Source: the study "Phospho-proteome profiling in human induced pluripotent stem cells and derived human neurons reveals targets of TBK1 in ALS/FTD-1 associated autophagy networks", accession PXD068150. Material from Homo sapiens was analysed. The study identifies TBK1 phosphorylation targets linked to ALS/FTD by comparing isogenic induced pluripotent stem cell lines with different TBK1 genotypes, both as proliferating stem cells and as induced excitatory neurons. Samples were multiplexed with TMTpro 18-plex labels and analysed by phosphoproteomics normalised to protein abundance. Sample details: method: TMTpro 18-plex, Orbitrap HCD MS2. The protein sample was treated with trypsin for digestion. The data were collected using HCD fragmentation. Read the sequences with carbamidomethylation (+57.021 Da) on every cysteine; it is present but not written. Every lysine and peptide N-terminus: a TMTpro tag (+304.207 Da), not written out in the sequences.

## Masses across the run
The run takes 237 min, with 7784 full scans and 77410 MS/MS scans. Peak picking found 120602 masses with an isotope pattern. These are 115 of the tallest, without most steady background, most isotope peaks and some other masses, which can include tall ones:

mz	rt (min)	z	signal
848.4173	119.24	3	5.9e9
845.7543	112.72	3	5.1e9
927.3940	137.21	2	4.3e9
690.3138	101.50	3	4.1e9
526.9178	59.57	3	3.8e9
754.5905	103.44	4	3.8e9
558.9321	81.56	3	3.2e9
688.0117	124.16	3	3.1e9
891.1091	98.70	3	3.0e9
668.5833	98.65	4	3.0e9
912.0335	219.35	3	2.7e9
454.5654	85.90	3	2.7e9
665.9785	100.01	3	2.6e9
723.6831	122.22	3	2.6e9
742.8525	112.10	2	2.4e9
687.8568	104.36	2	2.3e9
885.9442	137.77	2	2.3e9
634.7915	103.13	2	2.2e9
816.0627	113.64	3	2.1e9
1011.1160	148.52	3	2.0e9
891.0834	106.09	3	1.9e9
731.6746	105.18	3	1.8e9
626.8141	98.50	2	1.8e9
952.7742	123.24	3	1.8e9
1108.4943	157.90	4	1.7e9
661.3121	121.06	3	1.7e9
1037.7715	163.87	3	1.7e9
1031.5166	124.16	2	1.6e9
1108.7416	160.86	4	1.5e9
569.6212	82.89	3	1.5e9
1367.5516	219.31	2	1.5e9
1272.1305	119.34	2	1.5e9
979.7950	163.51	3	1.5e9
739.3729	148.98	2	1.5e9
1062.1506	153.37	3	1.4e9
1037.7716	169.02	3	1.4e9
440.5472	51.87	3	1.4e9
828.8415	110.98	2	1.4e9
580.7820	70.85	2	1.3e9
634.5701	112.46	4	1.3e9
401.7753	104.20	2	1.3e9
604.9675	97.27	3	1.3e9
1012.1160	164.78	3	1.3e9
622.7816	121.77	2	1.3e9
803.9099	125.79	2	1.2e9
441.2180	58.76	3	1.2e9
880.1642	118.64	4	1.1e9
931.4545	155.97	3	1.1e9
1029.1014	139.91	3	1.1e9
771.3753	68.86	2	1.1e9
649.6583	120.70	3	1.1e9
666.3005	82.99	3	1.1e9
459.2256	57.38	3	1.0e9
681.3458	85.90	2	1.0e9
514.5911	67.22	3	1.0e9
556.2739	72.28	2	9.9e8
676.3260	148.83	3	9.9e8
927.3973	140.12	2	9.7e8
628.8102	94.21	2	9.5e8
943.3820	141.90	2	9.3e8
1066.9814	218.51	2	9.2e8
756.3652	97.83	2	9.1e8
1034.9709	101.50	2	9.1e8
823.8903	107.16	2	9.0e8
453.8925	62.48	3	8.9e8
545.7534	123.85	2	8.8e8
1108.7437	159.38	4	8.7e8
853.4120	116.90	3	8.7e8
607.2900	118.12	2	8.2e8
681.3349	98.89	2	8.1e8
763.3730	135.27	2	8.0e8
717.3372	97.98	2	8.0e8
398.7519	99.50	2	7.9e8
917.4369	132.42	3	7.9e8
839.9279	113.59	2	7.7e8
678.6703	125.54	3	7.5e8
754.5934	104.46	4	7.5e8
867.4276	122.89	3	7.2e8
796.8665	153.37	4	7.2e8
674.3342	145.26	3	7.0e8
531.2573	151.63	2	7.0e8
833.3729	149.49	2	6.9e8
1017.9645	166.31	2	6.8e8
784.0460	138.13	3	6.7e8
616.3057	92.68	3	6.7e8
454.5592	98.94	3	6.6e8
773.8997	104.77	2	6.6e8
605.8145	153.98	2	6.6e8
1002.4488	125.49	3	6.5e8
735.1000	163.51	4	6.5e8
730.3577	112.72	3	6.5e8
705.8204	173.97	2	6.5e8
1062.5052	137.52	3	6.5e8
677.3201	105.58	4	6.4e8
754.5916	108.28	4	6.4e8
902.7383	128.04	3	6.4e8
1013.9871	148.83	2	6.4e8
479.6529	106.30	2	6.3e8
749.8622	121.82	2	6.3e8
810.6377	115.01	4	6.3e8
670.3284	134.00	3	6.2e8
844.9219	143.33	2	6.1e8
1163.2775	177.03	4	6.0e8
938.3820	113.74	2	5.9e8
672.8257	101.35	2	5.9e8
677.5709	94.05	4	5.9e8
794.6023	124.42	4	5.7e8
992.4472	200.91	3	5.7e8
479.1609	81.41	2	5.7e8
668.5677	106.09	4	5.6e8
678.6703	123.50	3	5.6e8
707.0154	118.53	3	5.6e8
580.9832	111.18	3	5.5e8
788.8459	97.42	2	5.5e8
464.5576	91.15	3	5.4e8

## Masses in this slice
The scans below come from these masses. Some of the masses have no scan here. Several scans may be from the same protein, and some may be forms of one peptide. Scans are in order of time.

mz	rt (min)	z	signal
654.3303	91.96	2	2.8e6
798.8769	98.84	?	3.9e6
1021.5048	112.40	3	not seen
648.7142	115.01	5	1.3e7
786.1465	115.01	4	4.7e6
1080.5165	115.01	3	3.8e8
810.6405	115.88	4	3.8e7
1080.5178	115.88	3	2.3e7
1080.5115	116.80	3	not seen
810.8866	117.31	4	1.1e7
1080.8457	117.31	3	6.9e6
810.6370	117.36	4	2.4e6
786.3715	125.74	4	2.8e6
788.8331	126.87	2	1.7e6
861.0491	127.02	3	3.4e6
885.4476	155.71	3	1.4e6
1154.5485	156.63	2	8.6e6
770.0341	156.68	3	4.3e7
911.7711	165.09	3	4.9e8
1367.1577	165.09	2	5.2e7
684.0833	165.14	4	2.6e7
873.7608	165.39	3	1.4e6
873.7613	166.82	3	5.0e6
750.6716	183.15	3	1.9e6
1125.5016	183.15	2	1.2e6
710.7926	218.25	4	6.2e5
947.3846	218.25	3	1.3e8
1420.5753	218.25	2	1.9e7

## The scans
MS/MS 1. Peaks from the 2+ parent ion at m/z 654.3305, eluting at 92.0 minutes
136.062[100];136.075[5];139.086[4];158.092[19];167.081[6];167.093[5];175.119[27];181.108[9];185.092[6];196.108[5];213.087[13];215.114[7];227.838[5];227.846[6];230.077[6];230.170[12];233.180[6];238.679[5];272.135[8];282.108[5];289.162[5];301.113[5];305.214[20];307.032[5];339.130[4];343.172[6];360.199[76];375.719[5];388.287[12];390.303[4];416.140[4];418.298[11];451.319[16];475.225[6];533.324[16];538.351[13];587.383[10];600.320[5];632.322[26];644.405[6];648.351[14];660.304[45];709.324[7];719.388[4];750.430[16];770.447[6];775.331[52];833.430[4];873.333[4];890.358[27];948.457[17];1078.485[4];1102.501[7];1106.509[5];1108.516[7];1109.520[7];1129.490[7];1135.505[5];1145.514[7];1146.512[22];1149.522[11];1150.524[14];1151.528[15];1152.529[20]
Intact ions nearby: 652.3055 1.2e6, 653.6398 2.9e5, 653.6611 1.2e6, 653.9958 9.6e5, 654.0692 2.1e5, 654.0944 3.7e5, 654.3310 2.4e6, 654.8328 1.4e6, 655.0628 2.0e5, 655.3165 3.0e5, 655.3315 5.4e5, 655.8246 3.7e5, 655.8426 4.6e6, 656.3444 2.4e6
Assigned peaks: 175.119 is y1 | 289.162 is y3 | 360.199 is y4 | 475.225 is y5 | 660.304 is y7 | 775.331 is y8 | 890.358 is y9 | 418.298 is b1 | 533.324 is b2 | 648.351 is b3 | 719.388 is b4 | 833.430 is b5 | 948.457 is b6 | 158.092 is y1-NH3 | 215.114 is y2-NH3 | 272.135 is y3-NH3 | 343.172 is y4-NH3 | 873.333 is y9-NH3 | 390.303 is a1 | 230.077 is int ND | 301.113 is int DAN | 416.140 is int DDAN | 305.214 is intact tag
Assignment: LDDANDAGGR
Est. probability: 0.99
Alternatives: none

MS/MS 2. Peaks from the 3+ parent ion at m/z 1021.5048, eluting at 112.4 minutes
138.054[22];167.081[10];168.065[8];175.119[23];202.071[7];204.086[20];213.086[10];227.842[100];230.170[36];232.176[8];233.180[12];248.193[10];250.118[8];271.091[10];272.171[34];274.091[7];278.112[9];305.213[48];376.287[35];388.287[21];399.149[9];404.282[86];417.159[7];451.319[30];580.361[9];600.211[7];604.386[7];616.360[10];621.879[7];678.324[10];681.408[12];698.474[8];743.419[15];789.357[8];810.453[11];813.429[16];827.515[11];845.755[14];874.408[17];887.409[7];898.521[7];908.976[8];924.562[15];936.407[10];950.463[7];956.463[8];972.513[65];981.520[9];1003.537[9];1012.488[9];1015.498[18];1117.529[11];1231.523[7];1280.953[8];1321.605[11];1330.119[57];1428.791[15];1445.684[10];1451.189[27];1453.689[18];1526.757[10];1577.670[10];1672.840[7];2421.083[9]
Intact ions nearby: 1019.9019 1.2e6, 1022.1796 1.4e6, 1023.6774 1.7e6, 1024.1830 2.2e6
Assigned peaks: 451.319 is y1 | 580.361 is y2 | 681.408 is y3 | 810.453 is y4 | 621.879 is y5^2 | 743.419 is y7^2 | 908.976 is y10^2 | 1330.119 is y17^2 | 404.282 is b1 | 616.360 is b3 | 1117.529 is b7 | 1577.670 is b11 | 1321.605 is y17-NH3^2 | 376.287 is a1 | 1015.498 is prec-H2O^3 | 600.211 is int PDEEE | 305.213 is intact tag
Assignment: VPDEEENEESDNEKETEK
Est. probability: 0.99
Alternatives: none

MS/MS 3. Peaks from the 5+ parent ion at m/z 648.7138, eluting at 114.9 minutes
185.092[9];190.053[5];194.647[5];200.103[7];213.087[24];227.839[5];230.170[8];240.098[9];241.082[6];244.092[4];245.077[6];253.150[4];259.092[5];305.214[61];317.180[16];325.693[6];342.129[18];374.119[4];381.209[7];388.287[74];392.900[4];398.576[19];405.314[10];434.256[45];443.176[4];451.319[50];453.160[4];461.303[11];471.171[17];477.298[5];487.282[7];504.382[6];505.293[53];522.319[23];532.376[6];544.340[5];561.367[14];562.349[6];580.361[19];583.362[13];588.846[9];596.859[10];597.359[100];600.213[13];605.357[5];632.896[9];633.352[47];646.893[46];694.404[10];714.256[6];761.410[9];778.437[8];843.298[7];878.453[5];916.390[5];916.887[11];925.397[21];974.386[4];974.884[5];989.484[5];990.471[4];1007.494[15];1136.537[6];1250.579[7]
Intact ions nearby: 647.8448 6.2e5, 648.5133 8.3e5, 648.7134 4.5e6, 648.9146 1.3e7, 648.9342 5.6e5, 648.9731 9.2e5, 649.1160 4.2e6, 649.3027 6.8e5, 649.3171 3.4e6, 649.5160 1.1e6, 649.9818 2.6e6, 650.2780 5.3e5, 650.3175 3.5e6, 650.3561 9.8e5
Assigned peaks: 451.319 is y1 | 580.361 is y2 | 694.404 is y3 | 974.386 is y13^2 | 434.256 is b1 | 505.293 is b2 | 633.352 is b3 | 761.410 is b4 | 597.359 is b5^2 | 646.893 is b6^2 | 562.349 is y2-H2O | 878.453 is y5-H3PO4 | 1007.494 is y6-H3PO4 | 1136.537 is y7-H3PO4 | 1250.579 is y8-H3PO4 | 925.397 is y13-H3PO4^2 | 487.282 is b2-H2O | 588.846 is b5-NH3^2 | 477.298 is a2 | 605.357 is a3 | 185.092 is int PD-CO | 200.103 is int AQ | 213.087 is int PD | 241.082 is int EE-H2O | 244.092 is int EN | 245.077 is int DE | 259.092 is int EE | 342.129 is int PDE | 374.119 is int DEE | 471.171 is int PDEE | 504.382 is int KV-CO | 532.376 is int KV | 561.367 is int QK | 600.213 is int PDEEE | 714.256 is int PDEEEN | 305.214 is intact tag | 974.884 is y13^2+i
Assignment: EAQQKVPDEEENEES(+79.97)DNEK
Est. probability: 0.99
Alternatives: none

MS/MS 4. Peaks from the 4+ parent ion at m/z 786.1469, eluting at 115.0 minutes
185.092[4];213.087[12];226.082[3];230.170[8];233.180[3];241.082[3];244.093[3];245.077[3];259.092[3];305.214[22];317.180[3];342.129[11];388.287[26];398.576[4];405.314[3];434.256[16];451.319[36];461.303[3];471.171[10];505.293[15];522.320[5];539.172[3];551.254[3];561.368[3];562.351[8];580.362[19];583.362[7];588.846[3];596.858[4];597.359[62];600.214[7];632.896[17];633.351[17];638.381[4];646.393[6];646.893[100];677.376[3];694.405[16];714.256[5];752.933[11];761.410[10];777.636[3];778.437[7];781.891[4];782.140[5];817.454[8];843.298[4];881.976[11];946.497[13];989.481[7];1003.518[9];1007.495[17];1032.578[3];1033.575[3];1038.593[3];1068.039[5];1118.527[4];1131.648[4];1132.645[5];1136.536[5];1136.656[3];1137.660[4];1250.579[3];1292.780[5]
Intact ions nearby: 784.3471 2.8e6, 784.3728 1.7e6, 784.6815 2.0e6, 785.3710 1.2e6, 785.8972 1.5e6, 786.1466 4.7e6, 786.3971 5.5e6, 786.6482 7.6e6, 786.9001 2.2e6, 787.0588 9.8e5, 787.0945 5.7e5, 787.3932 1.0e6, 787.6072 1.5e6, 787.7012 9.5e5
Compared with scan 3, this peptide measures about 97.97 Da lighter. Recurring here: that scan's b2, b3, b4, b5^2, b6^2, y1, y2 and y3.
Assigned peaks: 451.319 is y1 | 580.362 is y2 | 694.405 is y3 | 1007.495 is y6 | 1136.536 is y7 | 1250.579 is y8 | 434.256 is b1 | 505.293 is b2 | 633.351 is b3 | 761.410 is b4 | 597.359 is b5^2 | 1292.780 is b6 | 646.893 is b6^2 | 752.933 is b8^2 | 817.454 is b9^2 | 881.976 is b10^2 | 946.497 is b11^2 | 1003.518 is b12^2 | 1068.039 is b13^2 | 562.351 is y2-H2O | 677.376 is y3-NH3 | 989.481 is y6-H2O | 1118.527 is y7-H2O | 588.846 is b5-NH3^2 | 638.381 is b6-NH3^2 | 781.891 is prec-NH3^4 | 185.092 is int PD-CO | 213.087 is int PD | 226.082 is int EN-H2O | 241.082 is int EE-H2O | 244.093 is int EN | 245.077 is int DE | 259.092 is int EE | 342.129 is int PDE | 471.171 is int PDEE | 561.368 is int QK | 600.214 is int PDEEE | 714.256 is int PDEEEN | 305.214 is intact tag | 782.140 is prec-NH3^4+i
Assignment: EAQQKVPDEEENEES(-18.01)DNEK
Est. probability: 0.80
Alternatives: EAQQKVPDEEENEESD(-18.01)NEK (confidence 0.05)

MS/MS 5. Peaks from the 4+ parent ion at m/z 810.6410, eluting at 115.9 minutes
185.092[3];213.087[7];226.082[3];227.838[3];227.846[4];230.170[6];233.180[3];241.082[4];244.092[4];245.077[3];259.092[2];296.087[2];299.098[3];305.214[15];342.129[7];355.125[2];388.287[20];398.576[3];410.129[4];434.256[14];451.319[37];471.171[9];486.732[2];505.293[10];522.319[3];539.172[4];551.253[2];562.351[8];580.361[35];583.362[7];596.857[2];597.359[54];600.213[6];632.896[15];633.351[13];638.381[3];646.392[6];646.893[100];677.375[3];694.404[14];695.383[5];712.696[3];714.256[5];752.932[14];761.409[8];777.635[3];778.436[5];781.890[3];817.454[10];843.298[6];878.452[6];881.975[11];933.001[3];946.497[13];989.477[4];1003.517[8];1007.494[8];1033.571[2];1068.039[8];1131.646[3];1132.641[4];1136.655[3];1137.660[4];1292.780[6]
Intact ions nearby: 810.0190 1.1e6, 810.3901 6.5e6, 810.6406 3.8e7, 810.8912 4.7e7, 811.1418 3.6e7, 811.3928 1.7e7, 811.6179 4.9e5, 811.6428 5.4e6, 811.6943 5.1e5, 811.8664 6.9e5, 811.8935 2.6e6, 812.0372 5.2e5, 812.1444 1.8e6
The same neutral mass as scan 3, at another charge. Shared peaks include scan 3's b2, b3, b4, b5^2, b6^2, y1, y2 and y3.
Assigned peaks: 451.319 is y1 | 580.361 is y2 | 694.404 is y3 | 434.256 is b1 | 505.293 is b2 | 633.351 is b3 | 761.409 is b4 | 597.359 is b5^2 | 1292.780 is b6 | 646.893 is b6^2 | 752.932 is b8^2 | 817.454 is b9^2 | 881.975 is b10^2 | 946.497 is b11^2 | 1003.517 is b12^2 | 1068.039 is b13^2 | 562.351 is y2-H2O | 677.375 is y3-NH3 | 878.452 is y5-H3PO4 | 1007.494 is y6-H3PO4 | 638.381 is b6-NH3^2 | 185.092 is int PD-CO | 213.087 is int PD | 226.082 is int EN-H2O | 241.082 is int EE-H2O | 244.092 is int EN | 245.077 is int DE | 259.092 is int EE | 342.129 is int PDE | 471.171 is int PDEE | 600.213 is int PDEEE | 714.256 is int PDEEEN | 305.214 is intact tag
Assignment: EAQQKVPDEEENEES(+79.97)DNEK
Est. probability: 0.99
Alternatives: none

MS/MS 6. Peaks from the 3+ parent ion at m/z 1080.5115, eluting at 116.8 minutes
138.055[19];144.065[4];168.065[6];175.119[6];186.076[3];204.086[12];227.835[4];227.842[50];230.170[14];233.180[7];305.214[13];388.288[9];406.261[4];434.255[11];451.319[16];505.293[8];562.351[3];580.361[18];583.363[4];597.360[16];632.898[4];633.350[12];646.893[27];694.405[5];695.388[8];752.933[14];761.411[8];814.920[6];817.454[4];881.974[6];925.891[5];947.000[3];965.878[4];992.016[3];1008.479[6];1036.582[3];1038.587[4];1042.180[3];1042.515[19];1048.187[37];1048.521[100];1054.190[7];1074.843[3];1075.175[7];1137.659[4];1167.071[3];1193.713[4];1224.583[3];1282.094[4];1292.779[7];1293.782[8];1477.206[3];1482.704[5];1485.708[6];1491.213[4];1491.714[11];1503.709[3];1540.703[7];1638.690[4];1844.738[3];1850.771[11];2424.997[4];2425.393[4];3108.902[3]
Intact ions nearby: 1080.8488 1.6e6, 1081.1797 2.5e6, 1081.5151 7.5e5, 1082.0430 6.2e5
Same neutral mass as scan 3, at another charge, but 2 min later. Recurring here: scan 3's b2, b3, b4, b5^2, b6^2, y1, y2 and y3.
Assigned peaks: 451.319 is y1 | 580.361 is y2 | 694.405 is y3 | 434.255 is b1 | 505.293 is b2 | 633.350 is b3 | 761.411 is b4 | 1193.713 is b5 | 597.360 is b5^2 | 1292.779 is b6 | 646.893 is b6^2 | 752.933 is b8^2 | 817.454 is b9^2 | 881.974 is b10^2 | 562.351 is y2-H2O | 965.878 is y13-NH3^2 | 1167.071 is b15-H3PO4^2 | 1224.583 is b16-H3PO4^2 | 406.261 is a1 | 1074.843 is prec-NH3^3 | 305.214 is intact tag | 1075.175 is prec-NH3^3+i | 1293.782 is b6+i
Assignment: EAQQKVPDEEENEES(+79.97)DNEK
Est. probability: 0.90
Alternatives: none

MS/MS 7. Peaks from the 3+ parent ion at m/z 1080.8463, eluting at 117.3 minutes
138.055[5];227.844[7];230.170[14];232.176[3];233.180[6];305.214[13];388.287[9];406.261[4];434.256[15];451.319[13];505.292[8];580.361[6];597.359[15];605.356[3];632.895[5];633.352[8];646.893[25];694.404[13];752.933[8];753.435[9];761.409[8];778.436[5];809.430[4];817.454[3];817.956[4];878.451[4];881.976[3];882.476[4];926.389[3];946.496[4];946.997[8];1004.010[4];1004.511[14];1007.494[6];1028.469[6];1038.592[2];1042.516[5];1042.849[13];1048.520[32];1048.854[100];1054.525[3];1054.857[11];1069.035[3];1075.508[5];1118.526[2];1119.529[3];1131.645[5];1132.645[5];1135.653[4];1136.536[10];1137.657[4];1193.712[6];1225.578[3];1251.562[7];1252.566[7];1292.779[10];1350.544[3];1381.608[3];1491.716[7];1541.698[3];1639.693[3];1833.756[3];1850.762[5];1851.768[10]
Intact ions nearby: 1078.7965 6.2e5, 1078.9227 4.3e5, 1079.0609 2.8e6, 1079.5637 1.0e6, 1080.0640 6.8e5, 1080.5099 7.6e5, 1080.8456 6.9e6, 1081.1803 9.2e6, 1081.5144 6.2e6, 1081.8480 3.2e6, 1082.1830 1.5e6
Compared with scan 5, this peptide measures about 0.98 Da heavier. The peaks in common include scan 5's b6^2, b8^2, b9^2, b10^2, b11^2, y1, y2 and y3. Moved by the same mass, divided by the ion's charge: that scan's b12^2 to 1004.010.
Assigned peaks: 451.319 is y1 | 580.361 is y2 | 694.404 is y3 | 809.430 is y4 | 434.256 is b1 | 505.292 is b2 | 633.352 is b3 | 761.409 is b4 | 1193.712 is b5 | 597.359 is b5^2 | 1292.779 is b6 | 646.893 is b6^2 | 752.933 is b8^2 | 817.454 is b9^2 | 881.976 is b10^2 | 946.496 is b11^2 | 1004.010 is b12^2 | 878.451 is y5-H3PO4 | 1007.494 is y6-H3PO4 | 1136.536 is y7-H3PO4 | 1251.562 is y8-H3PO4 | 1850.762 is y13-H3PO4 | 406.261 is a1 | 605.356 is a3 | 305.214 is intact tag | 753.435 is b8^2+i | 817.956 is b9^2+i | 882.476 is b10^2+i | 946.997 is b11^2+i | 1252.566 is y8-H3PO4+i | 1851.768 is y13-H3PO4+i
Assignment: EAQQKVPDEEEN(+0.98)EES(+79.97)DNEK
Est. probability: 0.90
Alternatives: none

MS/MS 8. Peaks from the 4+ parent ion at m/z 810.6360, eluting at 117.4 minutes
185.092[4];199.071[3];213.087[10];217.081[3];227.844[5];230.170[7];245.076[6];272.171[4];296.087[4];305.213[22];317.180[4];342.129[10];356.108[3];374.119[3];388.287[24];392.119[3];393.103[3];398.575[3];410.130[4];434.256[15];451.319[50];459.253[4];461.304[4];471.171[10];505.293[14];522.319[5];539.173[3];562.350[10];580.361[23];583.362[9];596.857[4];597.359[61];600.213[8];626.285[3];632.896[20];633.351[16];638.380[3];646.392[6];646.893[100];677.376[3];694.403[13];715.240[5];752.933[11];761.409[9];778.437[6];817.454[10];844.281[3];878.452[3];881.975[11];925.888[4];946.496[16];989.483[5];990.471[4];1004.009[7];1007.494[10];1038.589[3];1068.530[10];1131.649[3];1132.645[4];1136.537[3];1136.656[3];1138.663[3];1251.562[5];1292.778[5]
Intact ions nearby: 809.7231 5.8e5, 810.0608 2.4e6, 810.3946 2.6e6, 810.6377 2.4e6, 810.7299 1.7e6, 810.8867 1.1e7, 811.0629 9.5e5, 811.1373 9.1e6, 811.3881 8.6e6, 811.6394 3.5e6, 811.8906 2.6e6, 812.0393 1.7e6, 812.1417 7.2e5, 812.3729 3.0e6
The same neutral mass as scan 6, at another charge. The peaks in common include that scan's b6, b6^2, b8^2, b9^2, b10^2, y1, y2 and y3.
Assigned peaks: 451.319 is y1 | 580.361 is y2 | 694.403 is y3 | 434.256 is b1 | 505.293 is b2 | 633.351 is b3 | 761.409 is b4 | 597.359 is b5^2 | 1292.778 is b6 | 646.893 is b6^2 | 752.933 is b8^2 | 817.454 is b9^2 | 881.975 is b10^2 | 946.496 is b11^2 | 562.350 is y2-H2O | 677.376 is y3-NH3 | 878.452 is y5-H3PO4 | 1007.494 is y6-H3PO4 | 1136.537 is y7-H3PO4 | 638.380 is b6-NH3^2 | 185.092 is int PD-CO | 213.087 is int PD | 217.081 is int DE-CO | 245.076 is int DE | 342.129 is int PDE | 356.108 is int DEE-H2O | 374.119 is int DEE | 471.171 is int PDEE | 600.213 is int PDEEE | 305.213 is intact tag
Assignment: EAQQKVPDEEENEES(+79.97)DNEK
Est. probability: 0.90
Alternatives: none

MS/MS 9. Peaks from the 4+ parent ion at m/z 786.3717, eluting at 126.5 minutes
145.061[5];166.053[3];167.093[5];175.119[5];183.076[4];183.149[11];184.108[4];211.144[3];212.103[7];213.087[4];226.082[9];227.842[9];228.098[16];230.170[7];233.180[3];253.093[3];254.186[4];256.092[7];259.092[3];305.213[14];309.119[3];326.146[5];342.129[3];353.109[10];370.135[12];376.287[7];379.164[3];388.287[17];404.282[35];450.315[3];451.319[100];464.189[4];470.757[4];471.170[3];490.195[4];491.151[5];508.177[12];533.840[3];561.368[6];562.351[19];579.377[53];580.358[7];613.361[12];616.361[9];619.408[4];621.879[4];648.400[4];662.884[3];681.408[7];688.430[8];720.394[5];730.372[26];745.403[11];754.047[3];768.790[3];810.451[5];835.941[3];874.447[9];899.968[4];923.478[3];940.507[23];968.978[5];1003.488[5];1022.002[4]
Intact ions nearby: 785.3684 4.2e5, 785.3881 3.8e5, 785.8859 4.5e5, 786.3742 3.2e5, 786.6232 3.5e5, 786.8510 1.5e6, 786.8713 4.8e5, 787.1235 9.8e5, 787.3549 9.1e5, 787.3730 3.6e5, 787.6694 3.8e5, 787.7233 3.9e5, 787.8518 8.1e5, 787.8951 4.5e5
Relative to scan 2, the neutral mass is about 79.97 Da heavier. Recurring here: that scan's b1, b3, y1, y2, y3, y4 and y5^2.
Assigned peaks: 451.319 is y1 | 580.358 is y2 | 681.408 is y3 | 810.451 is y4 | 621.879 is y5^2 | 404.282 is b1 | 616.361 is b3 | 745.403 is b4 | 874.447 is b5 | 1003.488 is b6 | 562.351 is y2-H2O | 613.361 is y5-NH3^2 | 899.968 is y10-H3PO4^2 | 376.287 is a1 | 342.129 is int PDE | 471.170 is int PDEE | 305.213 is intact tag
Assignment: VPDEEENEES(+79.97)DNEKETEK
Est. probability: 0.99
Alternatives: none

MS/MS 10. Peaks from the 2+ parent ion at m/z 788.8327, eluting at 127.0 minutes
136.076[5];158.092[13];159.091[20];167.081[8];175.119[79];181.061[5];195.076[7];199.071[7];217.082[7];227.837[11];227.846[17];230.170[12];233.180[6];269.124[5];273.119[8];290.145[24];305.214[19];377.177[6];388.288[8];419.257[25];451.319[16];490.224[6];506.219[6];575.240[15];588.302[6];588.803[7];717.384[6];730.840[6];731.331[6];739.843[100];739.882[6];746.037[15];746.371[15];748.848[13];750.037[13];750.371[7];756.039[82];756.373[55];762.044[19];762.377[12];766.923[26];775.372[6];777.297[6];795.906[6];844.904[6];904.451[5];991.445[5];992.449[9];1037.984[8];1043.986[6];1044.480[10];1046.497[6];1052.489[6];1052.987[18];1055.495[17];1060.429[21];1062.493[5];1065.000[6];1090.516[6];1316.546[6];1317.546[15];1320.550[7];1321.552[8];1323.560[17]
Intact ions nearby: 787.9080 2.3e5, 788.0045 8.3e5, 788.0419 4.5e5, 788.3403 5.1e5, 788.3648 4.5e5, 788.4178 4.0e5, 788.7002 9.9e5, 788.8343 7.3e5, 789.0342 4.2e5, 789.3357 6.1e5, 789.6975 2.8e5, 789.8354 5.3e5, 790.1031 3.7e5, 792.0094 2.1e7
Assigned peaks: 175.119 is y1 | 290.145 is y2 | 377.177 is y3 | 506.219 is y4 | 419.257 is b1 | 904.451 is b5 | 158.092 is y1-NH3 | 273.119 is y2-NH3 | 575.240 is y5-H3PO4 | 777.297 is y7-H3PO4 | 1060.429 is y9-H3PO4 | 739.843 is prec-H3PO4^2 | 159.091 is immonium W | 305.214 is intact tag
Assignment: NPWSDS(+79.97)ESDR
Est. probability: 0.95
Alternatives: none

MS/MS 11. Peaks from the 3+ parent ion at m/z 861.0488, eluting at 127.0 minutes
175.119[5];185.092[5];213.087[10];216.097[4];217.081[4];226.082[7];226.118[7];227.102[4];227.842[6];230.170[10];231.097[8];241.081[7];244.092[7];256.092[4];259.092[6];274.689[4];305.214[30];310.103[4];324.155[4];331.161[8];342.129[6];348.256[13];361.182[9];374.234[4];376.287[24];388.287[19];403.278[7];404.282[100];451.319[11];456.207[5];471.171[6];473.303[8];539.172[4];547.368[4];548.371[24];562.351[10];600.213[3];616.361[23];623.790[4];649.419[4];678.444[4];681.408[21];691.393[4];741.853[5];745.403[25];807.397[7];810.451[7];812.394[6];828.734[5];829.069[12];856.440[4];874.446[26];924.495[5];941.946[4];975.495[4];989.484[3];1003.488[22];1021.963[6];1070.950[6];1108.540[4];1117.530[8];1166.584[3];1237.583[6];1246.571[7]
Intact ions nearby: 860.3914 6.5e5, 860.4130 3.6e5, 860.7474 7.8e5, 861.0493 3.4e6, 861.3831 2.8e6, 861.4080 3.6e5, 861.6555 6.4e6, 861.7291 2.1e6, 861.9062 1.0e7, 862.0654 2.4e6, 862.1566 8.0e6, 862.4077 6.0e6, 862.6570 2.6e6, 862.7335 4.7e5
Relative to scan 9, the neutral mass is about 561.33 Da lighter. Recurring here: that scan's b1, b3, b4, b5 and b6.
Assigned peaks: 681.408 is y3 | 810.451 is y4 | 924.495 is y5 | 404.282 is b1 | 616.361 is b3 | 745.403 is b4 | 874.446 is b5 | 1003.488 is b6 | 1117.530 is b7 | 1246.571 is b8 | 231.097 is y2-H2O | 1108.540 is y7-H3PO4 | 1237.583 is y8-H3PO4 | 856.440 is b5-H2O | 376.287 is a1 | 975.495 is a6 | 185.092 is int PD-CO | 213.087 is int PD | 216.097 is int EN-CO | 226.082 is int EN-H2O | 241.081 is int EE-H2O | 244.092 is int EN | 259.092 is int EE | 342.129 is int PDE | 471.171 is int PDEE | 562.351 is int EK | 600.213 is int PDEEE | 691.393 is int EKE | 305.214 is intact tag
Assignment: VPDEEENEES(+79.97)DNEKET
Est. probability: 0.99
Alternatives: none

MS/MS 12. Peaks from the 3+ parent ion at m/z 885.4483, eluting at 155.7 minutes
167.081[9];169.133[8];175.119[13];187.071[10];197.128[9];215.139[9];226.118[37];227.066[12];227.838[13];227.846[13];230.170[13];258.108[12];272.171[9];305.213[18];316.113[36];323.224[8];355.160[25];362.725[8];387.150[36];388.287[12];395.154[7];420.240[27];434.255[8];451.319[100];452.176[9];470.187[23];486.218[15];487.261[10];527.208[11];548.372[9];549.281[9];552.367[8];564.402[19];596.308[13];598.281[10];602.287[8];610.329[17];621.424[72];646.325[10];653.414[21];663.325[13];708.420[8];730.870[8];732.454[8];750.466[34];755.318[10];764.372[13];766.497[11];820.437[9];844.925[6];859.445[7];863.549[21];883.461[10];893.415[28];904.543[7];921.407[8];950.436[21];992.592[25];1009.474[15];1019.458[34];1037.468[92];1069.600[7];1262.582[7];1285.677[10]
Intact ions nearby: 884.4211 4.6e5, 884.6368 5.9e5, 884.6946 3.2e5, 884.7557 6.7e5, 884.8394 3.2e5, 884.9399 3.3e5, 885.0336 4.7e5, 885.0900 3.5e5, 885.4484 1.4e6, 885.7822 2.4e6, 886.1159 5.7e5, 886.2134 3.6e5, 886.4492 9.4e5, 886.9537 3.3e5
Assigned peaks: 451.319 is y1 | 564.402 is y2 | 621.424 is y3 | 750.466 is y4 | 863.549 is y5 | 992.592 is y6 | 420.240 is b1 | 549.281 is b2 | 663.325 is b3 | 764.372 is b4 | 893.415 is b5 | 950.436 is b6 | 1037.468 is b7 | 1262.582 is b9 | 732.454 is y4-H2O | 1019.458 is b7-H2O | 1009.474 is a7 | 187.071 is int EG | 226.118 is int PQ | 258.108 is int QE | 355.160 is int PQE | 470.187 is int PQED | 527.208 is int PQEDG | 305.213 is intact tag
Assignment: N(+0.98)ENTEGSPQEDGVELEGLK
Est. probability: 0.99
Alternatives: none

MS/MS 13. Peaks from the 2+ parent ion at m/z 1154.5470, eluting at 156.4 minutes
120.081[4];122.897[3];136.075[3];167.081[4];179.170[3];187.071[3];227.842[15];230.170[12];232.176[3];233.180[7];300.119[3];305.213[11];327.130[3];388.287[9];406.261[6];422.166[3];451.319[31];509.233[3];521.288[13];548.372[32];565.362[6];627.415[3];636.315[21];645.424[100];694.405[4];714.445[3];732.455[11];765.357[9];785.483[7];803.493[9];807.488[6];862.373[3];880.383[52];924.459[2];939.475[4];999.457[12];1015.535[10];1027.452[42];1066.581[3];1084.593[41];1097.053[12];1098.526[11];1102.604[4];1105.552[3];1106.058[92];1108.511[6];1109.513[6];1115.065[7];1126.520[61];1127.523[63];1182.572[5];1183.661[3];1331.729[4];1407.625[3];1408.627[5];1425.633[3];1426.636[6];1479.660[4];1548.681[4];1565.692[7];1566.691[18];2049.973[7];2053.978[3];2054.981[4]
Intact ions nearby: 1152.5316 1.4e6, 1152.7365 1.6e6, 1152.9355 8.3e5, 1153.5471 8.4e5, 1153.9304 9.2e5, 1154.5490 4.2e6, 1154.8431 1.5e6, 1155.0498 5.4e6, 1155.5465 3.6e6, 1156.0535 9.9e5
Assigned peaks: 451.319 is y1 | 548.372 is y2 | 645.424 is y3 | 732.455 is y4 | 803.493 is y5 | 1182.572 is y8 | 406.261 is b1 | 521.288 is b2 | 636.315 is b3 | 765.357 is b4 | 880.383 is b5 | 1027.452 is b6 | 1126.520 is b7 | 627.415 is y3-H2O | 714.445 is y4-H2O | 785.483 is y5-H2O | 1084.593 is y8-H3PO4 | 1183.661 is y9-H3PO4 | 862.373 is b5-H2O | 1108.511 is b7-H2O | 1407.625 is b10-H3PO4 | 1565.692 is b12-H3PO4 | 999.457 is a6 | 1098.526 is a7 | 1105.552 is prec-H3PO4^2 | 187.071 is int DA | 120.081 is immonium F | 305.213 is intact tag | 1109.513 is b7-H2O+i | 1127.523 is b7+i | 1408.627 is b10-H3PO4+i
Assignment: TDDEDFVPS(+79.97)DASPPK
Est. probability: 0.85
Alternatives: TDDEDFVPSDAS(+79.97)PPK (confidence 0.15)

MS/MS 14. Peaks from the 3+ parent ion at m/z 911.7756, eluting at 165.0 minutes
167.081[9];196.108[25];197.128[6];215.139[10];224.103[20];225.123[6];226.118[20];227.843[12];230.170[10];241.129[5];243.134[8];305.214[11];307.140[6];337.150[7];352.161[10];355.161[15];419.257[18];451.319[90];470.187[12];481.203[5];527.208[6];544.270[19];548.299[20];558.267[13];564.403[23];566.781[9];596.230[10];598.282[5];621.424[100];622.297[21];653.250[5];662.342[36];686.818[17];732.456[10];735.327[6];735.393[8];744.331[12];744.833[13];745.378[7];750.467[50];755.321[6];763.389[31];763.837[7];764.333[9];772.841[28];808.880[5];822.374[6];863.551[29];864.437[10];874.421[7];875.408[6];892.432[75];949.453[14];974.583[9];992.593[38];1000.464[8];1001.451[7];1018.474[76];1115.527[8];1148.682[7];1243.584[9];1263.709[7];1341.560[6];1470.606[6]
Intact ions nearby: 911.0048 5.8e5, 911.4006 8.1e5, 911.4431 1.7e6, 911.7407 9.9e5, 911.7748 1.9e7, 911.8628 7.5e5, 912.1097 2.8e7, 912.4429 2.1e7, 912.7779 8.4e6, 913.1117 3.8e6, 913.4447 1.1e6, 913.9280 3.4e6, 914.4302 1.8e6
Relative to scan 12, this peptide measures about 78.98 Da heavier. Recurring here: that scan's y1, y2, y3, y4, y5 and y6. Shifted by that mass: that scan's b9 to 1341.560.
Assigned peaks: 451.319 is y1 | 564.403 is y2 | 621.424 is y3 | 750.467 is y4 | 863.551 is y5 | 992.593 is y6 | 1148.682 is y8 | 1263.709 is y9 | 419.257 is b1 | 548.299 is b2 | 662.342 is b3 | 763.389 is b4 | 892.432 is b5 | 949.453 is b6 | 1341.560 is b9 | 1470.606 is b10 | 732.456 is y4-H2O | 974.583 is y6-H2O | 745.378 is b4-H2O | 874.421 is b5-H2O | 875.408 is b5-NH3 | 1018.474 is b7-H3PO4 | 1115.527 is b8-H3PO4 | 1243.584 is b9-H3PO4 | 735.393 is a4 | 864.437 is a5 | 215.139 is int EL-CO | 225.123 is int EL-H2O | 226.118 is int PQ | 243.134 is int EL | 337.150 is int PQE-H2O | 355.161 is int PQE | 470.187 is int PQED | 527.208 is int PQEDG | 305.214 is intact tag
Assignment: NENTEGS(+79.97)PQEDGVELEGLK
Est. probability: 0.99
Alternatives: none

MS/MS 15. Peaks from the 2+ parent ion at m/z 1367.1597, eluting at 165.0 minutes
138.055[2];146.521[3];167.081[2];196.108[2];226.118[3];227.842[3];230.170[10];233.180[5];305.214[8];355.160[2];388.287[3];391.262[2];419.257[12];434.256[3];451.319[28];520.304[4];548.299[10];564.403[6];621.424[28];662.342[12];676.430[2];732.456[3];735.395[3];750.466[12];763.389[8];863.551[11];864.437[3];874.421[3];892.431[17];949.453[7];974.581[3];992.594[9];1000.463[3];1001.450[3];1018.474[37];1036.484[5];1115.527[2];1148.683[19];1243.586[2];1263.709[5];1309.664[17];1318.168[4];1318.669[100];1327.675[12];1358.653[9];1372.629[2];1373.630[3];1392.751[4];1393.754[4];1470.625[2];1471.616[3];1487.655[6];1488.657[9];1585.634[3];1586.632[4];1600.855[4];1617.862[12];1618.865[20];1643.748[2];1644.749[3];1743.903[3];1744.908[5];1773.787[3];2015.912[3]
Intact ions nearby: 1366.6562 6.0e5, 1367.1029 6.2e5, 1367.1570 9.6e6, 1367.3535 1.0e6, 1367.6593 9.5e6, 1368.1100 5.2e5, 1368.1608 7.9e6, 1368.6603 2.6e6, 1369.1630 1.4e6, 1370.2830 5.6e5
The same neutral mass as scan 14, in a different charge state and at about the same time. The peaks in common include scan 14's y1, y2, y3, y4, y5, y6, y8 and y9.
Assigned peaks: 451.319 is y1 | 564.403 is y2 | 621.424 is y3 | 750.466 is y4 | 863.551 is y5 | 992.594 is y6 | 1148.683 is y8 | 1263.709 is y9 | 1392.751 is y10 | 1617.862 is y12 | 1036.484 is y16^2 | 419.257 is b1 | 548.299 is b2 | 662.342 is b3 | 763.389 is b4 | 892.431 is b5 | 949.453 is b6 | 1585.634 is b11 | 732.456 is y4-H2O | 974.581 is y6-H2O | 1743.903 is y14-H3PO4 | 874.421 is b5-H2O | 1018.474 is b7-H3PO4 | 1115.527 is b8-H3PO4 | 1243.586 is b9-H3PO4 | 1372.629 is b10-H3PO4 | 1487.655 is b11-H3PO4 | 1643.748 is b13-H3PO4 | 391.262 is a1 | 520.304 is a2 | 735.395 is a4 | 864.437 is a5 | 1318.168 is prec-H3PO4^2 | 1358.653 is prec-NH3^2 | 226.118 is int PQ | 355.160 is int PQE | 305.214 is intact tag | 1373.630 is b10-H3PO4+i | 1393.754 is y10+i | 1488.657 is b11-H3PO4+i | 1586.632 is b11+i | 1618.865 is y12+i | 1644.749 is b13-H3PO4+i | 1744.908 is y14-H3PO4+i
Assignment: NENTEGS(+79.97)PQEDGVELEGLK
Est. probability: 0.99
Alternatives: none

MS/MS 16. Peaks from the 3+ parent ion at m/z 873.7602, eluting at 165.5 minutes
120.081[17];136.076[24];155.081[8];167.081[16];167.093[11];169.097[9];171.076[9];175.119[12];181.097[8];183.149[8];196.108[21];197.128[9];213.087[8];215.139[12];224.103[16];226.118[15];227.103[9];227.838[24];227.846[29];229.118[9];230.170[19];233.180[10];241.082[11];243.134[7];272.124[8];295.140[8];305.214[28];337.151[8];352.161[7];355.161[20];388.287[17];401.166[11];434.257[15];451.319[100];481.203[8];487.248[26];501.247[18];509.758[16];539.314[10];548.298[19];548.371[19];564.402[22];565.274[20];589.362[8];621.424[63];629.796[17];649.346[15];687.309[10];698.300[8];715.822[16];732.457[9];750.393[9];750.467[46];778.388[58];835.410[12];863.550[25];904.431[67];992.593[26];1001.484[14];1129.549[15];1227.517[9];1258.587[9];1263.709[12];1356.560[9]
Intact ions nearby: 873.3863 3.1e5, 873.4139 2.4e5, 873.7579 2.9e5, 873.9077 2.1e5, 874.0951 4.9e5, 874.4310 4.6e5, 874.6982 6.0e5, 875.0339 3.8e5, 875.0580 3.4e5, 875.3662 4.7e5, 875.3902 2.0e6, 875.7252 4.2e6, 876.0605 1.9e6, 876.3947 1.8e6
Relative to scan 15, this peptide measures about 114.05 Da lighter. Recurring here: that scan's y1, y2, y3, y4, y5, y6 and y9. Moved by the same mass: that scan's b2 to 434.257 (b1 here), b3 to 548.298 (b2 here), b4 to 649.346 (b3 here), b5 to 778.388 (b4 here), b6 to 835.410 (b5 here).
Assigned peaks: 451.319 is y1 | 564.402 is y2 | 621.424 is y3 | 750.467 is y4 | 863.550 is y5 | 992.593 is y6 | 1263.709 is y9 | 434.257 is b1 | 548.298 is b2 | 649.346 is b3 | 778.388 is b4 | 835.410 is b5 | 1227.517 is b8 | 1356.560 is b9 | 732.457 is y4-H2O | 904.431 is b6-H3PO4 | 1001.484 is b7-H3PO4 | 1129.549 is b8-H3PO4 | 1258.587 is b9-H3PO4 | 750.393 is a4 | 215.139 is int EL-CO | 226.118 is int PQ | 229.118 is int VE | 243.134 is int EL | 272.124 is int DGV | 337.151 is int PQE-H2O | 355.161 is int PQE | 401.166 is int EDGV | 305.214 is intact tag
Assignment: ENTEGS(+79.97)PQEDGVELEGLK
Est. probability: 0.99
Alternatives: none

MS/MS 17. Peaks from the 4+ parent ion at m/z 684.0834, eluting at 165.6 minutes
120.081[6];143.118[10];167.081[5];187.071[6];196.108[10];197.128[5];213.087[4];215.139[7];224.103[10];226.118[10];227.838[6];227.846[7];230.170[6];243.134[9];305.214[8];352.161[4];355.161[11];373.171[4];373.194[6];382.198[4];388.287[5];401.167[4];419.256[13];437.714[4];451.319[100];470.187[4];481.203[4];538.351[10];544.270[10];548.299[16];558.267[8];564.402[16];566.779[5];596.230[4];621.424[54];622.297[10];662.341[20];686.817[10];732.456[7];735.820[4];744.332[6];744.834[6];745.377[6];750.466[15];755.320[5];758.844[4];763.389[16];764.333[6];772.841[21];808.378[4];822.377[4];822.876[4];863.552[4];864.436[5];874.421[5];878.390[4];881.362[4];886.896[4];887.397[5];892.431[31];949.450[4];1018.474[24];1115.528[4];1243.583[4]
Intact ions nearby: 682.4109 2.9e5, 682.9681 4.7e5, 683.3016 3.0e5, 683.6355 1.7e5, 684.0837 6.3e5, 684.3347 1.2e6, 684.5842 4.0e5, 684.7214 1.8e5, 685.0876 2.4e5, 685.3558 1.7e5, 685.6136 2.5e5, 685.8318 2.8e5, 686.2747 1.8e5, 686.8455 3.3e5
Same neutral mass as scan 15, at another charge. Shared peaks include scan 15's b4, b5, b6, y1, y2, y3, y4 and y5.
Assigned peaks: 451.319 is y1 | 564.402 is y2 | 621.424 is y3 | 750.466 is y4 | 863.552 is y5 | 419.256 is b1 | 548.299 is b2 | 662.341 is b3 | 763.389 is b4 | 892.431 is b5 | 949.450 is b6 | 732.456 is y4-H2O | 745.377 is b4-H2O | 874.421 is b5-H2O | 1018.474 is b7-H3PO4 | 1115.528 is b8-H3PO4 | 1243.583 is b9-H3PO4 | 864.436 is a5 | 187.071 is int EG | 215.139 is int EL-CO | 226.118 is int PQ | 243.134 is int EL | 355.161 is int PQE | 401.167 is int EDGV | 470.187 is int PQED | 305.214 is intact tag
Assignment: NENTEGS(+79.97)PQEDGVELEGLK
Est. probability: 0.99
Alternatives: none

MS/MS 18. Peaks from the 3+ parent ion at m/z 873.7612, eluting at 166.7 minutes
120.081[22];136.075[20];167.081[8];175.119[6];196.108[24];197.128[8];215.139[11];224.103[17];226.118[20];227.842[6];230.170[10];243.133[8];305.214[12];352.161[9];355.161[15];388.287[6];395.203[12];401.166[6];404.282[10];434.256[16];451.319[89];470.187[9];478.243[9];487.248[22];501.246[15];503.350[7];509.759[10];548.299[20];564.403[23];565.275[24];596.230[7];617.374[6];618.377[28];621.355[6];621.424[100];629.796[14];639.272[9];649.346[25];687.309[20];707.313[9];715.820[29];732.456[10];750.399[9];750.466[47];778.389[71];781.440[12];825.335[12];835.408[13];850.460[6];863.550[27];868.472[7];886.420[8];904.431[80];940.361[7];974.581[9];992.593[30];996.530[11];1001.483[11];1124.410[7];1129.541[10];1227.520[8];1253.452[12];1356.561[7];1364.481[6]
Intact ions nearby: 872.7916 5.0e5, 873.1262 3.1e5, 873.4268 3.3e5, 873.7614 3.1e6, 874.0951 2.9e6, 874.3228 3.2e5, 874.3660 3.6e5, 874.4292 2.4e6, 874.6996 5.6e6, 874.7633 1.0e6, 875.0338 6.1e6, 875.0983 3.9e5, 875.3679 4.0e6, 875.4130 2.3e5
The same precursor as scan 16. Shared peaks include scan 16's b8, b9, y1, y2, y3, y4, y5 and y6.
Assigned peaks: 451.319 is y1 | 564.403 is y2 | 621.424 is y3 | 750.466 is y4 | 863.550 is y5 | 992.593 is y6 | 434.256 is b1 | 548.299 is b2 | 649.346 is b3 | 778.389 is b4 | 835.408 is b5 | 1227.520 is b8 | 1356.561 is b9 | 732.456 is y4-H2O | 974.581 is y6-H2O | 904.431 is b6-H3PO4 | 1001.483 is b7-H3PO4 | 1129.541 is b8-H3PO4 | 621.355 is a3 | 750.399 is a4 | 215.139 is int EL-CO | 226.118 is int PQ | 243.133 is int EL | 355.161 is int PQE | 401.166 is int EDGV | 470.187 is int PQED | 305.214 is intact tag
Assignment: ENTEGS(+79.97)PQEDGVELEGLK
Est. probability: 0.99
Alternatives: none

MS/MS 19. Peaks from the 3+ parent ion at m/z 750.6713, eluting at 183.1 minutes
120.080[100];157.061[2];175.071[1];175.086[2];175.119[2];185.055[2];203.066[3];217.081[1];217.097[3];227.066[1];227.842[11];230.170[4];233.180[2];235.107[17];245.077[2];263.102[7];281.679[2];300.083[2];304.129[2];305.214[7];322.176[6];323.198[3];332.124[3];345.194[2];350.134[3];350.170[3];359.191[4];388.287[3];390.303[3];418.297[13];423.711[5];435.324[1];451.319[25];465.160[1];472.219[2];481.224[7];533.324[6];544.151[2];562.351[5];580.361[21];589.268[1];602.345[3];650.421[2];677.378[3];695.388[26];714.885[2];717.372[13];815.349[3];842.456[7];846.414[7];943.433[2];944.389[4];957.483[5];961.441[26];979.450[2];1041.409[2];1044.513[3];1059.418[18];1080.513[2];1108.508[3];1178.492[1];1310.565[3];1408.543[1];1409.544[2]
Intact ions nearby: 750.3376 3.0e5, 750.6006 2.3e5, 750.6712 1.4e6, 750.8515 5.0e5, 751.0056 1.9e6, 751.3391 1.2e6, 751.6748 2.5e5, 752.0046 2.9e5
Assigned peaks: 451.319 is y1 | 580.361 is y2 | 695.388 is y3 | 842.456 is y4 | 957.483 is y5 | 1044.513 is y6 | 418.297 is b1 | 533.324 is b2 | 815.349 is b4 | 944.389 is b5 | 1059.418 is b6 | 1408.543 is b9 | 562.351 is y2-H2O | 281.679 is y2-H2O^2 | 677.378 is y3-H2O | 602.345 is b3-H3PO4 | 717.372 is b4-H3PO4 | 846.414 is b5-H3PO4 | 961.441 is b6-H3PO4 | 1041.409 is b6-H2O | 1108.508 is b7-H3PO4 | 1310.565 is b9-H3PO4 | 390.303 is a1 | 175.071 is int SD-CO | 185.055 is int SD-H2O | 203.066 is int SD | 217.081 is int DE-CO | 217.097 is int FS-H2O | 227.066 is int DE-H2O | 235.107 is int FS | 245.077 is int DE | 263.102 is int DF | 332.124 is int DFS-H2O | 350.134 is int DFS | 465.160 is int DFSD | 120.080 is immonium F | 305.214 is intact tag | 1409.544 is b9+i
Assignment: LDS(+79.97)DEDFSDFDEK
Est. probability: 0.99
Alternatives: none

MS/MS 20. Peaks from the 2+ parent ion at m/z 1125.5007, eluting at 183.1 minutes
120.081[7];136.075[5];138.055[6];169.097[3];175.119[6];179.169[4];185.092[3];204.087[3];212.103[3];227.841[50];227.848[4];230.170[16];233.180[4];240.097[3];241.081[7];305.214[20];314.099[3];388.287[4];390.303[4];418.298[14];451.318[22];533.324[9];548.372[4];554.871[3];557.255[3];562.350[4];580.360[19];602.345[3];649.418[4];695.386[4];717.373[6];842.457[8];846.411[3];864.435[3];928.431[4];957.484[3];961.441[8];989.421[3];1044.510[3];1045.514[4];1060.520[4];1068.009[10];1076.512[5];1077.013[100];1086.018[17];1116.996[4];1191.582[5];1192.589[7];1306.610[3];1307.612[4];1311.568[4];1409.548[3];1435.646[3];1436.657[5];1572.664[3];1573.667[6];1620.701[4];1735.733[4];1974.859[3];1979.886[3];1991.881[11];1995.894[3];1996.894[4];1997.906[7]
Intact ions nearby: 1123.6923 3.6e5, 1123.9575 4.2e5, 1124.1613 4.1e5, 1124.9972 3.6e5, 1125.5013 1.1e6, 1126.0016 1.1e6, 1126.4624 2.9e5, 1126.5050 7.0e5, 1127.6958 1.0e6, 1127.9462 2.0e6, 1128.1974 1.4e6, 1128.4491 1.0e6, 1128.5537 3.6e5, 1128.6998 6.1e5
The same neutral mass as scan 19, at another charge and at about the same time. The peaks in common include scan 19's b1, b2, y1, y2, y3, y4, y5 and y6.
Assigned peaks: 451.318 is y1 | 580.360 is y2 | 695.386 is y3 | 842.457 is y4 | 957.484 is y5 | 1044.510 is y6 | 1191.582 is y7 | 1306.610 is y8 | 1435.646 is y9 | 418.298 is b1 | 533.324 is b2 | 562.350 is y2-H2O | 602.345 is b3-H3PO4 | 717.373 is b4-H3PO4 | 846.411 is b5-H3PO4 | 961.441 is b6-H3PO4 | 1572.664 is b11-H3PO4 | 390.303 is a1 | 1076.512 is prec-H3PO4^2 | 1116.996 is prec-NH3^2 | 120.081 is immonium F | 305.214 is intact tag | 1045.514 is y6+i | 1307.612 is y8+i | 1436.657 is y9+i
Assignment: LDS(+79.97)DEDFSDFDEK
Est. probability: 0.99
Alternatives: none

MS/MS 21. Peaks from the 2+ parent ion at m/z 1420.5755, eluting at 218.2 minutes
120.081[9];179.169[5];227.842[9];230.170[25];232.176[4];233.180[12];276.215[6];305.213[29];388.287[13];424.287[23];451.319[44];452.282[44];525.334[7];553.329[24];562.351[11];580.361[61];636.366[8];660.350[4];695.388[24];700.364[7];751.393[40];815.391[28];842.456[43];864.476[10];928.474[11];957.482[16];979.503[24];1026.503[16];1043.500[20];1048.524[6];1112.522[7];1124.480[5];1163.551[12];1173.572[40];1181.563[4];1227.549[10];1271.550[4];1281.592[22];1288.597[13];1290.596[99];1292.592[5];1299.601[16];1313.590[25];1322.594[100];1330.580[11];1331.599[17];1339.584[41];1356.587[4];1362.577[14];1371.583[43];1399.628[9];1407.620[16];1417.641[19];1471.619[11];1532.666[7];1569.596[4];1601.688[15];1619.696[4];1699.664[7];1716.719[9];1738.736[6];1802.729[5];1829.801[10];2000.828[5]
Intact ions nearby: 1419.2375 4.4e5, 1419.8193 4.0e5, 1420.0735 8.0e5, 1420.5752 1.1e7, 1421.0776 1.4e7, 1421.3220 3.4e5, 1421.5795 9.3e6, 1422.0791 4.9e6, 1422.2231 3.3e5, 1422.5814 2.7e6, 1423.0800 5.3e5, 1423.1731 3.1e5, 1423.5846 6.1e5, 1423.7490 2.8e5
Against scan 19, this peptide measures about 590.14 Da heavier. Shared peaks include that scan's y1, y2, y3, y4 and y5.
Assigned peaks: 451.319 is y1 | 580.361 is y2 | 695.388 is y3 | 842.456 is y4 | 957.482 is y5 | 1124.480 is y6 | 1271.550 is y7 | 452.282 is b1 | 553.329 is b2 | 700.364 is b3 | 815.391 is b4 | 928.474 is b5 | 1043.500 is b6 | 1569.596 is b10 | 562.351 is y2-H2O | 1026.503 is y6-H3PO4 | 1173.572 is y7-H3PO4 | 1288.597 is y8-H3PO4 | 1417.641 is y9-H3PO4 | 1532.666 is y10-H3PO4 | 1699.664 is y11-H3PO4 | 636.366 is b3-CH4SO | 751.393 is b4-CH4SO | 864.476 is b5-CH4SO | 979.503 is b6-CH4SO | 1112.522 is b7-H3PO4 | 1227.549 is b8-H3PO4 | 1356.587 is b9-H3PO4 | 1471.619 is b10-H3PO4 | 424.287 is a1 | 525.334 is a2 | 1371.583 is prec-H3PO4^2 | 120.081 is immonium F | 305.213 is intact tag
Assignment: FTM(+15.99)DLDS(+79.97)DEDFS(+79.97)DFDEK
Est. probability: 0.99
Alternatives: none

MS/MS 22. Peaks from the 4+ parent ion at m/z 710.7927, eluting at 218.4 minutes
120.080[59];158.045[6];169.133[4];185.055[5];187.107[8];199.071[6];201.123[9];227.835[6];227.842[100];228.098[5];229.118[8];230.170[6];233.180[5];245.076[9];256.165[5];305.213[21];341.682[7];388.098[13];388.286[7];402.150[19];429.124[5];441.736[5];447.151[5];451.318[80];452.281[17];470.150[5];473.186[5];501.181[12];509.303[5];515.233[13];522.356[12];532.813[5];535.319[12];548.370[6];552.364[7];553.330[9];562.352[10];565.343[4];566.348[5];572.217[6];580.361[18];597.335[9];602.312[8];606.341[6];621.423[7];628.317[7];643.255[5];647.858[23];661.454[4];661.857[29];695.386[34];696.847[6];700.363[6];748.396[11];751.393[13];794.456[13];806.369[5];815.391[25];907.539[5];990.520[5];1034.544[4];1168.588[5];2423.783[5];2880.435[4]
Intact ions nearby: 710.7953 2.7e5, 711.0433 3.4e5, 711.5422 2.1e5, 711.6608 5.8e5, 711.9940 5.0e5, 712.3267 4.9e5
Same neutral mass as scan 21, at another charge and at about the same time. The peaks in common include scan 21's b1, b2, b3, b4, y1, y2 and y3.
Assigned peaks: 451.318 is y1 | 580.361 is y2 | 695.386 is y3 | 452.281 is b1 | 553.330 is b2 | 700.363 is b3 | 815.391 is b4 | 562.352 is y2-H2O | 535.319 is b2-H2O | 751.393 is b4-CH4SO | 120.080 is immonium F | 305.213 is intact tag
Assignment: FTM(+15.99)DLDS(+79.97)DEDFS(+79.97)DFDEK
Est. probability: 0.90
Alternatives: none

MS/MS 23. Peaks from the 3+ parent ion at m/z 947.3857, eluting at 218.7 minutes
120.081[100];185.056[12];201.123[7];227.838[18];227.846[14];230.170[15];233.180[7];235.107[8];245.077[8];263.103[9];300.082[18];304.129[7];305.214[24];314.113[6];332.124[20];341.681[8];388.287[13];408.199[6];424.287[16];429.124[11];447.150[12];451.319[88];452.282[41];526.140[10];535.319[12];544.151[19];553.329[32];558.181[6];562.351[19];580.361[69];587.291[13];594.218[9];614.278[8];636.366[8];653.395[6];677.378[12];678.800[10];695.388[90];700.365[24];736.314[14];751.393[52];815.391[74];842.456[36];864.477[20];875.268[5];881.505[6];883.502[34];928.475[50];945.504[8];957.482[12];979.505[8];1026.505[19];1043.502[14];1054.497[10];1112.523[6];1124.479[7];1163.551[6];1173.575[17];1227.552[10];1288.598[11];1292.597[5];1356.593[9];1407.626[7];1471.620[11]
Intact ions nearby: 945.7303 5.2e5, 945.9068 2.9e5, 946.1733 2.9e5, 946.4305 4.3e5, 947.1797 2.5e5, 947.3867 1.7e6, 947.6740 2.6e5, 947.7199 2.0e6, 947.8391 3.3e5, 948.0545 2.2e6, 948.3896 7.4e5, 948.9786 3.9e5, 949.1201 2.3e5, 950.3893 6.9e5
Same neutral mass as scan 21, in a different charge state. Shared peaks include scan 21's b5, b6, y1, y2, y3, y4, y5 and y6.
Assigned peaks: 451.319 is y1 | 580.361 is y2 | 695.388 is y3 | 842.456 is y4 | 957.482 is y5 | 1124.479 is y6 | 452.282 is b1 | 553.329 is b2 | 700.365 is b3 | 815.391 is b4 | 928.475 is b5 | 1043.502 is b6 | 562.351 is y2-H2O | 677.378 is y3-H2O | 1026.505 is y6-H3PO4 | 1173.575 is y7-H3PO4 | 587.291 is y7-H3PO4^2 | 1288.598 is y8-H3PO4 | 535.319 is b2-H2O | 636.366 is b3-CH4SO | 751.393 is b4-CH4SO | 864.477 is b5-CH4SO | 979.505 is b6-CH4SO | 1112.523 is b7-H3PO4 | 1227.552 is b8-H3PO4 | 1356.593 is b9-H3PO4 | 1471.620 is b10-H3PO4 | 424.287 is a1 | 235.107 is int DF-CO | 245.077 is int DE | 263.103 is int DF | 120.081 is immonium F | 305.214 is intact tag
Assignment: FTM(+15.99)DLDS(+79.97)DEDFS(+79.97)DFDEK
Est. probability: 0.99
Alternatives: none

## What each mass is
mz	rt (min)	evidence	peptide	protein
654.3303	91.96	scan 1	LDDANDAGGR	TOP2A
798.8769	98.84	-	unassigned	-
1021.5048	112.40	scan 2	VPDEEENEESDNEKETEK	TOP2A
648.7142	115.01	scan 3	EAQQKVPDEEENEES(+79.97)DNEK	TOP2A
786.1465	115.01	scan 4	EAQQKVPDEEENEES(-18.01)DNEK (site uncertain)	TOP2A
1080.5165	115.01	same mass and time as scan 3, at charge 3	EAQQKVPDEEENEES(+79.97)DNEK	TOP2A
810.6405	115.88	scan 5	EAQQKVPDEEENEES(+79.97)DNEK	TOP2A
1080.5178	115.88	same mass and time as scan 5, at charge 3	EAQQKVPDEEENEES(+79.97)DNEK	TOP2A
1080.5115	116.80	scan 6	EAQQKVPDEEENEES(+79.97)DNEK	TOP2A
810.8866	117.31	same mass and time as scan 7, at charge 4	EAQQKVPDEEEN(+0.98)EES(+79.97)DNEK	TOP2A
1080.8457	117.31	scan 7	EAQQKVPDEEEN(+0.98)EES(+79.97)DNEK	TOP2A
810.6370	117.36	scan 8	EAQQKVPDEEENEES(+79.97)DNEK	TOP2A
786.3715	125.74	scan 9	VPDEEENEES(+79.97)DNEKETEK	TOP2A
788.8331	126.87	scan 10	NPWSDS(+79.97)ESDR	TOP2A
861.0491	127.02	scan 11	VPDEEENEES(+79.97)DNEKET	TOP2A
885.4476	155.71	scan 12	N(+0.98)ENTEGSPQEDGVELEGLK	TOP2A
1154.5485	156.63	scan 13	TDDEDFVPS(+79.97)DASPPK (site uncertain)	TOP2A
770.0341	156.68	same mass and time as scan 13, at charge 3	TDDEDFVPS(+79.97)DASPPK (site uncertain)	TOP2A
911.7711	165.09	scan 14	NENTEGS(+79.97)PQEDGVELEGLK	TOP2A
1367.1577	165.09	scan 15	NENTEGS(+79.97)PQEDGVELEGLK	TOP2A
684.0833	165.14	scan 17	NENTEGS(+79.97)PQEDGVELEGLK	TOP2A
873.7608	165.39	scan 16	ENTEGS(+79.97)PQEDGVELEGLK	TOP2A
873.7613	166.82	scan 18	ENTEGS(+79.97)PQEDGVELEGLK	TOP2A
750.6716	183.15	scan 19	LDS(+79.97)DEDFSDFDEK	TOP2A
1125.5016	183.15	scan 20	LDS(+79.97)DEDFSDFDEK	TOP2A
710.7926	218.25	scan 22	FTM(+15.99)DLDS(+79.97)DEDFS(+79.97)DFDEK	TOP2A
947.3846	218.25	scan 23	FTM(+15.99)DLDS(+79.97)DEDFS(+79.97)DFDEK	TOP2A
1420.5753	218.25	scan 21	FTM(+15.99)DLDS(+79.97)DEDFS(+79.97)DFDEK	TOP2A

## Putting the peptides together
- Scans 1, 2, 3, 4, 5, 6, 7, 8, 9, 10, 11, 12, 13, 14, 15, 16, 17, 18, 19, 20, 21, 22 and 23: 10 peptides of DNA topoisomerase 2-alpha (TOP2A, P11388). These scans cover residues 441-450, 1092-1114, 1241-1259, 1292-1301 and 1326-1357 of its 1531 residues.